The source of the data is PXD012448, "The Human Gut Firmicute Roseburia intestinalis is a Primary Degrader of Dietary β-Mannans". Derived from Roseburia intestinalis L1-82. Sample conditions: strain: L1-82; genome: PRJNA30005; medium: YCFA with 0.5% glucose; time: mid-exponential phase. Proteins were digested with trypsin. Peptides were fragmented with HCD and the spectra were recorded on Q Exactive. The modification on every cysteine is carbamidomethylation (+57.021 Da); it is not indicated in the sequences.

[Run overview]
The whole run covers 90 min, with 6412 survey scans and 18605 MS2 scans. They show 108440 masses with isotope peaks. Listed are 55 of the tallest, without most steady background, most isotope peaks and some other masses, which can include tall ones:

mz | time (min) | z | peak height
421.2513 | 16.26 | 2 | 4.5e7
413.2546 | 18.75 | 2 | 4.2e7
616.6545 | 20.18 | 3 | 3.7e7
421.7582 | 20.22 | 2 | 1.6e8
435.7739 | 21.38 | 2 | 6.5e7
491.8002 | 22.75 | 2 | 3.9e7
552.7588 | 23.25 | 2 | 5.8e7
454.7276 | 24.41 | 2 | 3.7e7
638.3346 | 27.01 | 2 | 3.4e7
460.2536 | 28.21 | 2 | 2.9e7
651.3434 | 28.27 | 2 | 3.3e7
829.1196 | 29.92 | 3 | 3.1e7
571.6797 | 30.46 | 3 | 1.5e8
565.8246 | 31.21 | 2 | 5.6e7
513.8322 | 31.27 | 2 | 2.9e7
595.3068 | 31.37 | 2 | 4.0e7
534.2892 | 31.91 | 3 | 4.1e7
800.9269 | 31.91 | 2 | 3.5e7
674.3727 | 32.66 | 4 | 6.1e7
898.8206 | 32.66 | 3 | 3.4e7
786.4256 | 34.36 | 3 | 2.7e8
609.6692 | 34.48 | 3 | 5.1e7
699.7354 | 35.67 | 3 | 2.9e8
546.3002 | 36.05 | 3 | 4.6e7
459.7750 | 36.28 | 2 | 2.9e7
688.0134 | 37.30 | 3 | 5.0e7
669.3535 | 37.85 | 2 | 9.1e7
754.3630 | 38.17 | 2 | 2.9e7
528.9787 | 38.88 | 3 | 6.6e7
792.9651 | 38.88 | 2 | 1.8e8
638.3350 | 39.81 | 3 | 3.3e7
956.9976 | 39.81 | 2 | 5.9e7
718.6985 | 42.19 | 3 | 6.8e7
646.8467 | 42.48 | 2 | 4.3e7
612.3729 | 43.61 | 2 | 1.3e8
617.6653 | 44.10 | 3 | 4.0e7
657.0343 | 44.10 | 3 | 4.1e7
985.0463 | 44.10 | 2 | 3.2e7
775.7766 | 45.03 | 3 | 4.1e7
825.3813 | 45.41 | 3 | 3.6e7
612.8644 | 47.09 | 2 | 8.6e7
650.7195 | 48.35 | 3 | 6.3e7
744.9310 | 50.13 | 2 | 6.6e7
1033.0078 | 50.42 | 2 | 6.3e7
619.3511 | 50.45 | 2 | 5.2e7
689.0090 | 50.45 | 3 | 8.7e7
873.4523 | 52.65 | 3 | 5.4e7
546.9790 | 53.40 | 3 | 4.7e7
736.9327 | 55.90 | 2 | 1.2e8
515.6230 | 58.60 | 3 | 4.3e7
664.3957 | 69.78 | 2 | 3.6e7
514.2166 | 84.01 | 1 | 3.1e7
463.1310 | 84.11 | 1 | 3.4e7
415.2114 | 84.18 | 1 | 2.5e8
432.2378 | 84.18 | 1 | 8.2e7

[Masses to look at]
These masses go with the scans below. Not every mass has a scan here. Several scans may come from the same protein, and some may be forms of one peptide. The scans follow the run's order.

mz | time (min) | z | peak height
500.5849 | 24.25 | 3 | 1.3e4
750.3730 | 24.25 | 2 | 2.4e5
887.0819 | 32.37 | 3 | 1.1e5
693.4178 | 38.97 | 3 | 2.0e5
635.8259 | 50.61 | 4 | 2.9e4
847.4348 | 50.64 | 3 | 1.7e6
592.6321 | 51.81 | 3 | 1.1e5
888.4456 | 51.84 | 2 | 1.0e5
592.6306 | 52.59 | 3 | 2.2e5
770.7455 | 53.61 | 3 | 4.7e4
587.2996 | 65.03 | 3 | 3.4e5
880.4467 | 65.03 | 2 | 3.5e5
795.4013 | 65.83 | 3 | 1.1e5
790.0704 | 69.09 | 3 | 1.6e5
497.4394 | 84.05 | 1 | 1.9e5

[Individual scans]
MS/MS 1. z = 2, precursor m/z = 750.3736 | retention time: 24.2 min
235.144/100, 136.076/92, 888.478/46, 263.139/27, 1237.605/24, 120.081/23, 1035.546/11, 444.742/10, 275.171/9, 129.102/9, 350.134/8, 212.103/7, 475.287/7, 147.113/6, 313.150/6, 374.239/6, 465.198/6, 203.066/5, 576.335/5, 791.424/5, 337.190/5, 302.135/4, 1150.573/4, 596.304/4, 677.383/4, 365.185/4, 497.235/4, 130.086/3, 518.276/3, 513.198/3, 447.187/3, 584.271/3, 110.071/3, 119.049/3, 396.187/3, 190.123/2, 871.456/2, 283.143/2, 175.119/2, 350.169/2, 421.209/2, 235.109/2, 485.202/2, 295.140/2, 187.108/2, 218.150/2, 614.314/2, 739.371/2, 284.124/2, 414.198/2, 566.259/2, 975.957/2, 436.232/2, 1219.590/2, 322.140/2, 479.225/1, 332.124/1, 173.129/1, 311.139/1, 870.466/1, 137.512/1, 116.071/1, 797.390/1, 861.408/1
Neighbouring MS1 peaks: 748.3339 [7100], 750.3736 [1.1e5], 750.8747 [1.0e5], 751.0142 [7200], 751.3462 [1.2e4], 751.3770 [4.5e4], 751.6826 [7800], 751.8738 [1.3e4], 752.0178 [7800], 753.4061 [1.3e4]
Interpretation: YVSDFPNTTTVGAK, 99%
Source protein: D-3-phosphoglycerate dehydrogenase (pdxB, C7GAG3)
Fragment assignments:
mz,ion
120.081,F immonium
129.102,y1-H2O
130.086,y1-NH3
136.076,Y immonium
147.113,y1
187.108,int(VS)
203.066,int(SD)
212.103,int(PN)
218.150,y2
235.144,a2
263.139,b2
275.171,y3
284.124,int(VSD-H2O)
295.140,int(PNT-H2O)
302.135,int(VSD)
313.150,int(PNT)
332.124,int(SDF-H2O)
350.134,int(SDF)
350.169,b3
374.239,y4
414.198,int(PNTT)
436.232,y9-NH3 2+
444.742,y9 2+
447.187,b4-H2O
465.198,b4
475.287,y5
518.276,y10 2+
576.335,y6
614.314,int(PNTTTV)
677.383,y7
791.424,y8
870.466,y9-H2O
871.456,y9-NH3
888.478,y9
1035.546,y10
1150.573,y11
1219.590,y12-H2O
1237.605,y12

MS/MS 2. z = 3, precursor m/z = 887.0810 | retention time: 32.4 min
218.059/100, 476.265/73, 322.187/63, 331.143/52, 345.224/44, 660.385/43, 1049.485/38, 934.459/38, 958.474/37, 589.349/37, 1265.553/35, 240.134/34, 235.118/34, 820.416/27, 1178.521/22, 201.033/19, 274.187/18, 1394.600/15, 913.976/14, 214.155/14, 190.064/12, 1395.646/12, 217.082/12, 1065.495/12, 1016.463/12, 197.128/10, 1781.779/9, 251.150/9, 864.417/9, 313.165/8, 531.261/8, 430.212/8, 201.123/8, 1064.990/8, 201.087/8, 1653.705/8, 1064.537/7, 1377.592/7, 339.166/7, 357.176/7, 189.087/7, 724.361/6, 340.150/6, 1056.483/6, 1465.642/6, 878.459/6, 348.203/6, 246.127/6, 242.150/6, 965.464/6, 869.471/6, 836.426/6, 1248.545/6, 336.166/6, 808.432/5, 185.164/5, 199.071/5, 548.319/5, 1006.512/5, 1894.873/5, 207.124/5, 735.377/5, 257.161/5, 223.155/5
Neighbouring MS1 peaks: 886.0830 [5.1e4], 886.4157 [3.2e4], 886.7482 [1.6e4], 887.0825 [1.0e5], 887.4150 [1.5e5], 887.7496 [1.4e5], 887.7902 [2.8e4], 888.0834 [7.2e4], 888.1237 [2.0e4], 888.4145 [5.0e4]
Interpretation: GCIVTPHLGASTAESEDNCAIMAVR, 99%
Source protein: D-3-phosphoglycerate dehydrogenase (pdxB, C7GAG3)
Fragment assignments:
mz,ion
189.087,int(ST)
190.064,a2
199.071,int(ES-H2O)
201.087,int(AE)
201.123,int(VT)
207.124,int(PH-CO)
217.082,int(ES)
218.059,b2
223.155,int(HL-CO)
235.118,int(PH)
242.150,int(LGA)
251.150,int(HL)
257.161,y2-NH3
274.187,y2
322.187,y6-NH3 2+
331.143,b3
336.166,int(TPH)
345.224,y3
348.203,int(PHL)
430.212,b4
476.265,y4
531.261,b5
589.349,y5
660.385,y6
820.416,y7
878.459,b8
934.459,y8
1006.512,b10
1016.463,y19 2+
1049.485,y9
1056.483,y20-NH3 2+
1064.990,y20 2+
1065.495,y20 2+ 13C
1178.521,y10
1248.545,y11-NH3
1265.553,y11
1394.600,y12
1465.642,y13
1653.705,y15
1781.779,y17
1894.873,y18

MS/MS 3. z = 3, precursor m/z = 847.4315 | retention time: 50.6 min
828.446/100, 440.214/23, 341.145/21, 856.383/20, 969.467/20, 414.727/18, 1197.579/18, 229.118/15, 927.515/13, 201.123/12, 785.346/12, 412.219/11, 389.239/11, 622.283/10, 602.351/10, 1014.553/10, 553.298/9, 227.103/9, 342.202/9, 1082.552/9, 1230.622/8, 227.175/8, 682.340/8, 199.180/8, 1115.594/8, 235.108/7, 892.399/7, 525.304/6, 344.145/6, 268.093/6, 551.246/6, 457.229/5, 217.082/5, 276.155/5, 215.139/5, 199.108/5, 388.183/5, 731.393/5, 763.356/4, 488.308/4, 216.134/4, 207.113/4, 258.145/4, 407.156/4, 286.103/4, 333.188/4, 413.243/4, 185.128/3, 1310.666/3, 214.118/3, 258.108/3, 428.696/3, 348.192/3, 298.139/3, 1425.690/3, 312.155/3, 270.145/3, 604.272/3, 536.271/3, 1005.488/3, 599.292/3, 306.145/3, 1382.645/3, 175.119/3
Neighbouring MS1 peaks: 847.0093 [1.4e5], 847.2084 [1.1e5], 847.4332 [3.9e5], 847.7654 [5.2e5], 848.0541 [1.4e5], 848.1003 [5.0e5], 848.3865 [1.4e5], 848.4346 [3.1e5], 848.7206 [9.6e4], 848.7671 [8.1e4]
Interpretation: SKGDYAYALLDLDTSVPENVLEK, 99%
Source protein: D-3-phosphoglycerate dehydrogenase (pdxB, C7GAG3)
Fragment assignments:
mz,ion
185.128,int(AL)
199.108,b2-NH3
199.180,int(LL-CO)
201.123,int(LD-CO)
207.113,int(YA-CO)
214.118,int(NV)
216.134,b2
217.082,int(DT)
227.103,int(PE)
227.175,int(LL)
229.118,int(LD)
235.108,int(YA)
258.145,y2-H2O
276.155,y2
306.145,int(AYA)
341.145,int(PEN)
342.202,int(LLD)
344.145,int(DLD)
348.192,int(YAL)
388.183,b4
389.239,y3
407.156,int(GDYA)
414.727,y7 2+
428.696,b8 2+
440.214,int(VPEN)
457.229,int(LDLD)
488.308,y4
551.246,b5
553.298,int(PENVL)
599.292,b11 2+
602.351,y5
604.272,b6-H2O
622.283,b6
682.340,int(PENVLE)
731.393,y6
785.346,b7
828.446,y7
856.383,b8
927.515,y8
969.467,b9
1014.553,y9
1082.552,b10
1115.594,y10
1197.579,b11
1230.622,y11
1310.666,b12
1425.690,b13

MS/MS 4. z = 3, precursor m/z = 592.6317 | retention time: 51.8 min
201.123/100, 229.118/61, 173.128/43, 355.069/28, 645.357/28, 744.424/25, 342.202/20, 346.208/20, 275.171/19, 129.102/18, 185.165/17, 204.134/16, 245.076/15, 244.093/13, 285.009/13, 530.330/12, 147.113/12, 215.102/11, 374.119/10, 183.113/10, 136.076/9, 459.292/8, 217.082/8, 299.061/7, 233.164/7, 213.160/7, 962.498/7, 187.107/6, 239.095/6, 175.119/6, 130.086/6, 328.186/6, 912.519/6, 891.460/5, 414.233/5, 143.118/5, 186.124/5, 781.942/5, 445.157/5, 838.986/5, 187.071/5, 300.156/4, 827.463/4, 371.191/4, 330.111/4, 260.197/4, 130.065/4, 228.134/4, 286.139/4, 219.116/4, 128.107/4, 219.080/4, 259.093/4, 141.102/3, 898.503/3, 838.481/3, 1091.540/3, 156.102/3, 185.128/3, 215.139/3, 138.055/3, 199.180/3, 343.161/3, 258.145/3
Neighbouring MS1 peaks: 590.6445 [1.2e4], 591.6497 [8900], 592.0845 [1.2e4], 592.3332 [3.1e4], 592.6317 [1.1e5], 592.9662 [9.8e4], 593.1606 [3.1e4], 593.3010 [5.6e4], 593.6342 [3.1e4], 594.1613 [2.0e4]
Interpretation: DLLVDEEAM[+15.9949]VDALAAGK, 99%
Source protein: D-3-phosphoglycerate dehydrogenase (pdxB, C7GAG3)
Fragment assignments:
mz,ion
129.102,y1-H2O
130.086,y1-NH3
147.113,y1
185.128,int(AL)
185.165,int(LV-CO)
186.124,y2-H2O
187.071,int(DA)
187.107,y2-NH3
201.123,a2
204.134,y2
213.160,int(LV)
215.102,int(VD)
217.082,int(DE-CO)
219.080,int(AM[+15.9949])
229.118,b2
245.076,int(DE)
258.145,y3-NH3
259.093,int(EE)
275.171,y3
286.139,int(VDA)
300.156,int(DAL)
328.186,int(LVD)
342.202,b3
346.208,y4
371.191,int(DALA)
374.119,int(DEE)
445.157,int(DEEA)
459.292,y5
530.330,y6
645.357,y7
744.424,y8
827.463,y9-CH4SO
891.460,y9
898.503,y10-CH4SO
962.498,y10
1091.540,y11

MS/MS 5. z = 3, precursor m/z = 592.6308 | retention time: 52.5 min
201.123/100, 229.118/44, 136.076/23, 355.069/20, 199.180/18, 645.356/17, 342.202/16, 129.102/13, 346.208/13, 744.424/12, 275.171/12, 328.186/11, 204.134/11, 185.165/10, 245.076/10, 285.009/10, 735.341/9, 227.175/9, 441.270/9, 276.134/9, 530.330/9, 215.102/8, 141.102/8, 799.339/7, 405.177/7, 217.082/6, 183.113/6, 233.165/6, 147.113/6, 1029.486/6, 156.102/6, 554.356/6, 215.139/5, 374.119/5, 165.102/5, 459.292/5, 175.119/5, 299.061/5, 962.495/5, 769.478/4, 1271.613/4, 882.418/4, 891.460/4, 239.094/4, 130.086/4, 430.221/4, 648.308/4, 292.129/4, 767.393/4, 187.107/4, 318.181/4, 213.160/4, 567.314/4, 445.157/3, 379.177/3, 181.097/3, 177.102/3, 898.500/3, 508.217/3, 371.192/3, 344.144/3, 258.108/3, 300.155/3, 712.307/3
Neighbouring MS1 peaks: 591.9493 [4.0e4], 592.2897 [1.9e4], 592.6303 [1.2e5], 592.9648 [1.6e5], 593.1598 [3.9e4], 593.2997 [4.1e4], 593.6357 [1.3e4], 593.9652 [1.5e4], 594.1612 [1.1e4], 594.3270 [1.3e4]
The same precursor as scan 4. The peaks in common include that scan's y3, y4, y5, y6, y7, y8, y9 and y10.
Interpretation: DLLVDEEAM[+15.9949]VDALAAGK, 99%
Source protein: D-3-phosphoglycerate dehydrogenase (pdxB, C7GAG3)
Fragment assignments:
mz,ion
129.102,y1-H2O
130.086,y1-NH3
147.113,y1
185.165,int(LV-CO)
187.107,y2-NH3
199.180,int(LL-CO)
201.123,a2
204.134,y2
213.160,int(LV)
215.102,int(VD)
217.082,int(DE-CO)
227.175,int(LL)
229.118,b2
245.076,int(DE)
275.171,y3
300.155,int(DAL)
328.186,int(LVD)
342.202,b3
344.144,int(VDE)
346.208,y4
371.192,int(DALA)
374.119,int(DEE)
441.270,b4
445.157,int(DEEA)
459.292,y5
530.330,y6
645.356,y7
744.424,y8
891.460,y9
898.500,y10-CH4SO
962.495,y10
1271.613,y13-CH4SO

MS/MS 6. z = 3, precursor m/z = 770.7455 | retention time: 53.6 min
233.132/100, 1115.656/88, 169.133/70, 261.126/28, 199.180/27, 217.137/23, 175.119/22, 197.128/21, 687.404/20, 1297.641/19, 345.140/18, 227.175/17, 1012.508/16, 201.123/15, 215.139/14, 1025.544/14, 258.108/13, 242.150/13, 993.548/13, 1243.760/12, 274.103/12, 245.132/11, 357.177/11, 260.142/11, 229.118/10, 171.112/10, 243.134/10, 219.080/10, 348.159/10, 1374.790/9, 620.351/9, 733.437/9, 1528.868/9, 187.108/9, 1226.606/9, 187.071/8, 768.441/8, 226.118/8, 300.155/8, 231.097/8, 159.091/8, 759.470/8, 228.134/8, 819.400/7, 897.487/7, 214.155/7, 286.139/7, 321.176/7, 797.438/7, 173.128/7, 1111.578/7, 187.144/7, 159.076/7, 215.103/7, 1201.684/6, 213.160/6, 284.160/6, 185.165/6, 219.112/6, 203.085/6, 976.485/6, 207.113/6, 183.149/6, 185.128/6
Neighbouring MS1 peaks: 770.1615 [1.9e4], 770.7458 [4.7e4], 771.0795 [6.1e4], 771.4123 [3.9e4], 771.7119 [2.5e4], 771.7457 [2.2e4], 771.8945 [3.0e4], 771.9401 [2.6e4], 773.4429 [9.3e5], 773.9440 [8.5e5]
Interpretation: M[+15.9949]ISADAIAM[+15.9949]MKPTAIILNFAR, 80%; else M[+15.9949]ISADAIAMM[+15.9949]KPTAIILNFAR, 10%
Source protein: D-3-phosphoglycerate dehydrogenase (pdxB, C7GAG3)
Fragment assignments, taking the likeliest candidate:
mz,ion
175.119,y1
197.128,b2-CH4SO
233.132,a2
258.108,int(ADA)
261.126,b2
274.103,int(SAD)
284.160,b3-CH4SO
300.155,int(DAI)
345.140,int(SADA)
348.159,b3
620.351,y5
733.437,y6
993.548,y19-CH4SO 2+
1025.544,y19 2+
1115.656,y10
1243.760,y11
1374.790,y12
1528.868,y14-CH4SO

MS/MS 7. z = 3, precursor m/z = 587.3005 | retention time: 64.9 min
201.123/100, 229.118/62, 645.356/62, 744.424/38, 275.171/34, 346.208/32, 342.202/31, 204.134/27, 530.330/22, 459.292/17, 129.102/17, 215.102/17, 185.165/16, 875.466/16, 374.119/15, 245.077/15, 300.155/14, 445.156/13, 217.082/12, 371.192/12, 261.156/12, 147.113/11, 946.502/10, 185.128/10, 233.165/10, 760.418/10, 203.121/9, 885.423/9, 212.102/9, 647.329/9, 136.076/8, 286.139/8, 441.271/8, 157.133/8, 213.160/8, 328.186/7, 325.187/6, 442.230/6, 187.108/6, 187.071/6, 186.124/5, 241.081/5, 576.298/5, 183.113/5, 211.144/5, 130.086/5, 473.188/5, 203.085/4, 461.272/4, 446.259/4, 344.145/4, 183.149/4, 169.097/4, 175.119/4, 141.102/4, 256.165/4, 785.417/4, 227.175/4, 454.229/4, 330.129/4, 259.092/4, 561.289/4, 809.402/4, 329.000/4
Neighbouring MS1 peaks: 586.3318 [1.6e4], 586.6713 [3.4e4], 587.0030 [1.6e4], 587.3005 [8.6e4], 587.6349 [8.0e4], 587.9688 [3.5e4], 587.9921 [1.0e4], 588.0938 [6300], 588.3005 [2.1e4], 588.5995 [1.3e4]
Relative to scan 5, the neutral mass is about 15.99 Da lighter. Recurring here: that scan's y1, y2, y3, y4, y5, y6, y7 and y8. Shifted by that mass: scan 5's y9 to 875.466, y10 to 946.502.
Interpretation: DLLVDEEAMVDALAAGK, 99%
Source protein: D-3-phosphoglycerate dehydrogenase (pdxB, C7GAG3)
Fragment assignments:
mz,ion
129.102,y1-H2O
130.086,y1-NH3
147.113,y1
157.133,int(AL-CO)
185.128,int(AL)
185.165,int(LV-CO)
186.124,y2-H2O
187.071,int(DA)
187.108,y2-NH3
201.123,a2
203.085,int(AM)
204.134,y2
213.160,int(LV)
215.102,int(VD)
217.082,int(DE-CO)
227.175,int(LL)
229.118,b2
241.081,int(EE-H2O)
245.077,int(DE)
256.165,int(ALA)
259.092,int(EE)
275.171,y3
286.139,int(VDA)
300.155,int(DAL)
328.186,int(LVD)
330.129,int(EEA)
342.202,b3
344.145,int(VDE)
346.208,y4
371.192,int(DALA)
374.119,int(DEE)
441.271,b4
445.156,int(DEEA)
459.292,y5
473.188,int(VDEE)
530.330,y6
645.356,y7
744.424,y8
875.466,y9
885.423,b8
946.502,y10

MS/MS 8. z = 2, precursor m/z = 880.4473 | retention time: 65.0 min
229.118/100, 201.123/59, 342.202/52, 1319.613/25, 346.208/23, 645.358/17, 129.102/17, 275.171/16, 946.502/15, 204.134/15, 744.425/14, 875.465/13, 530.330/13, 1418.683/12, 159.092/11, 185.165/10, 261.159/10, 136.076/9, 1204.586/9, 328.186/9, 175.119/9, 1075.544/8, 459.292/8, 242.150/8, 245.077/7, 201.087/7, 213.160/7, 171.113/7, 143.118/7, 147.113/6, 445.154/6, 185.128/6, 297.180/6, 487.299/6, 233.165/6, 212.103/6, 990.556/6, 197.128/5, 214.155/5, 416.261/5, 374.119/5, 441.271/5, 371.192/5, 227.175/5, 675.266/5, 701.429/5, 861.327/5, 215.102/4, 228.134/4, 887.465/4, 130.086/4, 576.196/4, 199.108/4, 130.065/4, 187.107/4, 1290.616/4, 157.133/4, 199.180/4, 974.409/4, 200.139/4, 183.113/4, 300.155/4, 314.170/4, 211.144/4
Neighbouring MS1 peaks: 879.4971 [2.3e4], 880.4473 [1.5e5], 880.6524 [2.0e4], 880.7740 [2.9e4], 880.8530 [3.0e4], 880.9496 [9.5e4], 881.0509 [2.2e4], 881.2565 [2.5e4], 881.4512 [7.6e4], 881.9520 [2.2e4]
Same neutral mass as scan 7, at another charge and at about the same time. Shared peaks include scan 7's y3, y4, y5, y6, y7, y8, y9 and y10.
Interpretation: DLLVDEEAMVDALAAGK, 99%
Source protein: D-3-phosphoglycerate dehydrogenase (pdxB, C7GAG3)
Fragment assignments:
mz,ion
129.102,y1-H2O
130.086,y1-NH3
147.113,y1
157.133,int(AL-CO)
185.128,int(AL)
185.165,int(LV-CO)
187.107,y2-NH3
199.180,int(LL-CO)
201.087,int(EA)
201.123,a2
204.134,y2
213.160,int(LV)
215.102,int(VD)
227.175,int(LL)
229.118,b2
245.077,int(DE)
275.171,y3
300.155,int(DAL)
328.186,int(LVD)
342.202,b3
346.208,y4
371.192,int(DALA)
374.119,int(DEE)
441.271,b4
445.154,int(DEEA)
459.292,y5
530.330,y6
645.358,y7
744.425,y8
875.465,y9
946.502,y10
1075.544,y11
1204.586,y12
1319.613,y13
1418.683,y14

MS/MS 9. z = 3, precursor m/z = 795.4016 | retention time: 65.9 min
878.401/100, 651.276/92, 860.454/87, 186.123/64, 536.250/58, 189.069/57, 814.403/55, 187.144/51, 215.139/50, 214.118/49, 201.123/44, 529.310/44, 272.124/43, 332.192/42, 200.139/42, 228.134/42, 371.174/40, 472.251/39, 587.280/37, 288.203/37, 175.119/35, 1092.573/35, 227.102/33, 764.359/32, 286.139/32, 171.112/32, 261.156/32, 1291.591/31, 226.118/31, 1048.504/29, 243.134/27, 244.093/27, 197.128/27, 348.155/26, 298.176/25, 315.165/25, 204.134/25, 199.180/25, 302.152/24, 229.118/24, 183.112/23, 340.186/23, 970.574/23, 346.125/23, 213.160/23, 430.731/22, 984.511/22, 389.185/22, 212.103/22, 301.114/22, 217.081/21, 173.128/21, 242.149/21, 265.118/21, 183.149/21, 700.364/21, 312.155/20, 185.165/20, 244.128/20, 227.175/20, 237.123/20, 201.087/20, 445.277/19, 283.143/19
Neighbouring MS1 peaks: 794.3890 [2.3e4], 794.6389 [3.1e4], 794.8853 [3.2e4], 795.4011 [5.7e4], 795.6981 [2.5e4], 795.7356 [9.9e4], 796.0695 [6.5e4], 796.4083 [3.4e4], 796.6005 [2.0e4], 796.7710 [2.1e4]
Interpretation: GMLSLYTTILGDAGINIDGM[+15.9949]ANK, 99%
Source protein: D-3-phosphoglycerate dehydrogenase (pdxB, C7GAG3)
Fragment assignments:
mz,ion
189.069,b2
242.149,int(AGI)
244.093,int(GDA)
244.128,y2-NH3
261.156,y2
286.139,int(LGD)
301.114,int(GDAG)
302.152,b3
315.165,y3-NH3
332.192,y3
371.174,b4-H2O
389.185,b4
472.251,y5-CH4SO
536.250,y5
587.280,y6-CH4SO
651.276,y6
700.364,y7-CH4SO
764.359,y7
814.403,y8-CH4SO
878.401,y8
984.511,y10-CH4SO
1048.504,y10
1291.591,y13

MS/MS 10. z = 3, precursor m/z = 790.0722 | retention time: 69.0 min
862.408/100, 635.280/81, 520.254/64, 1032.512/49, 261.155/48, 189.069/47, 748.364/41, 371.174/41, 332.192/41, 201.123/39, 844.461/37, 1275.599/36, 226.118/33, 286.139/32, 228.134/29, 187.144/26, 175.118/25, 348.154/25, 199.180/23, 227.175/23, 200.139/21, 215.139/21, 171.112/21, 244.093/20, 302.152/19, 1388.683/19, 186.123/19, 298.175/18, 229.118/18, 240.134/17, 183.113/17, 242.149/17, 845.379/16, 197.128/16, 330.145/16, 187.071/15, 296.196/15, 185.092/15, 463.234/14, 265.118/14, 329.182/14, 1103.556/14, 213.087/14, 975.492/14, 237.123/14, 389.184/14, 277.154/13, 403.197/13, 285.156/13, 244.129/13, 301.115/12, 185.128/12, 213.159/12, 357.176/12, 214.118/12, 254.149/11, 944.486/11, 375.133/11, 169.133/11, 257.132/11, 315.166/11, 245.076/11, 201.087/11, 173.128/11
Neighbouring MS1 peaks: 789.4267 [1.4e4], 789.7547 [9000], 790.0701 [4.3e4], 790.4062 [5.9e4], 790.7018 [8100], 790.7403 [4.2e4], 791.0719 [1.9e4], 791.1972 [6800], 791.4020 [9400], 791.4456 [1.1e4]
Against scan 9, the neutral mass is about 15.99 Da lighter. Recurring here: that scan's b2, b3, b4, y2 and y3. Shifted by that mass: scan 9's y5 to 520.254, y6 to 635.280, y7 to 748.364, y8 to 862.408, y10 to 1032.512.
Interpretation: GMLSLYTTILGDAGINIDGMANK, 99%
Source protein: D-3-phosphoglycerate dehydrogenase (pdxB, C7GAG3)
Fragment assignments:
mz,ion
171.112,int(LG)
173.128,int(LS-CO)
183.113,int(LS-H2O)
187.071,int(DA)
187.144,int(TI-CO)
189.069,b2
197.128,int(TI-H2O)
199.180,int(IL-CO)
200.139,int(IN-CO)
201.123,int(LS)
215.139,int(TI)
227.175,int(IL)
228.134,int(IN)
229.118,int(ID)
237.123,int(YT-CO)
242.149,int(AGI)
244.093,int(GDA)
244.129,y2-NH3
261.155,y2
265.118,int(YT)
277.154,int(LY)
285.156,int(GIN)
286.139,int(LGD)
301.115,int(GDAG)
302.152,b3
315.166,y3-NH3
332.192,y3
357.176,int(LGDA)
371.174,b4-H2O
375.133,int(DGMA)
389.184,b4
463.234,y4
520.254,y5
635.280,y6
748.364,y7
845.379,y8-NH3
862.408,y8
975.492,y9
1032.512,y10
1103.556,y11
1275.599,y13
1388.683,y14

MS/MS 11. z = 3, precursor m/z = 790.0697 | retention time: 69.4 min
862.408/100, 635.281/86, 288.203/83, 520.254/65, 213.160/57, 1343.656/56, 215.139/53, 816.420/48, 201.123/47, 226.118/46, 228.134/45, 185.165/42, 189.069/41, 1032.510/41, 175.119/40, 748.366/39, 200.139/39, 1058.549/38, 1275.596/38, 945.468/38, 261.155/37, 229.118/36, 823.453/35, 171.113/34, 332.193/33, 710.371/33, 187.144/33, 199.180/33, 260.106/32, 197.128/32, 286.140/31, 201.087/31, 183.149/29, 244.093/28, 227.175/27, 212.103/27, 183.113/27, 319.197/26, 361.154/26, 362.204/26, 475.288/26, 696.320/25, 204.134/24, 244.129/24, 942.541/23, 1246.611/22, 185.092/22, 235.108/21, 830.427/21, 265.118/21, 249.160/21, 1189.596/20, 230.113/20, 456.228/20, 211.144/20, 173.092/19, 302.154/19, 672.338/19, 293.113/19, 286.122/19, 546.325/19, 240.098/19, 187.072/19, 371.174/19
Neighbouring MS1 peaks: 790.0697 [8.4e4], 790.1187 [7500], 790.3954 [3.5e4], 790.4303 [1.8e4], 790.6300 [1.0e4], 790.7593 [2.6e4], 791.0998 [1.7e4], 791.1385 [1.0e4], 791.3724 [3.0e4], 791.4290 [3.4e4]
Same precursor as scan 10 and at about the same time. Recurring here: scan 10's y2, y3, y5, y6, y7, y8, y10 and y13.
Interpretation: GMLSLYTTILGDAGINIDGMANK, 90%
Source protein: D-3-phosphoglycerate dehydrogenase (pdxB, C7GAG3)
Fragment assignments:
mz,ion
189.069,b2
244.093,int(GDA)
244.129,y2-NH3
260.106,int(GMA)
261.155,y2
286.140,int(LGD)
302.154,b3
332.193,y3
371.174,b4-H2O
520.254,y5
635.281,y6
748.366,y7
862.408,y8
1032.510,y10
1275.596,y13

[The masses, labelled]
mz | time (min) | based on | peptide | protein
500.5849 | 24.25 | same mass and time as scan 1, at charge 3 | YVSDFPNTTTVGAK | pdxB
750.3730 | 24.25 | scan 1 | YVSDFPNTTTVGAK | pdxB
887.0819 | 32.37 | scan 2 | GCIVTPHLGASTAESEDNCAIMAVR | pdxB
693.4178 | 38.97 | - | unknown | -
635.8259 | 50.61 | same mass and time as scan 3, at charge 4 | SKGDYAYALLDLDTSVPENVLEK | pdxB
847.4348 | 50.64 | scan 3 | SKGDYAYALLDLDTSVPENVLEK | pdxB
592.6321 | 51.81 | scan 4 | DLLVDEEAM[+15.9949]VDALAAGK | pdxB
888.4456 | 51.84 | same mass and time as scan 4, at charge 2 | DLLVDEEAM[+15.9949]VDALAAGK | pdxB
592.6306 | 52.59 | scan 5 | DLLVDEEAM[+15.9949]VDALAAGK | pdxB
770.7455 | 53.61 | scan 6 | M[+15.9949]ISADAIAM[+15.9949]MKPTAIILNFAR (site uncertain) | pdxB
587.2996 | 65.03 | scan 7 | DLLVDEEAMVDALAAGK | pdxB
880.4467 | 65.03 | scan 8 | DLLVDEEAMVDALAAGK | pdxB
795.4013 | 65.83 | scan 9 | GMLSLYTTILGDAGINIDGM[+15.9949]ANK | pdxB
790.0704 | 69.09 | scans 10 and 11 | GMLSLYTTILGDAGINIDGMANK | pdxB
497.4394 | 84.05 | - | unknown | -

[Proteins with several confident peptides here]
- Scans 1, 2, 3, 4, 5, 6, 7, 8, 9, 10 and 11: 6 peptides of D-3-phosphoglycerate dehydrogenase (pdxB, C7GAG3). These scans cover residues 209-246, 250-288 and 328-373 of its 387 residues.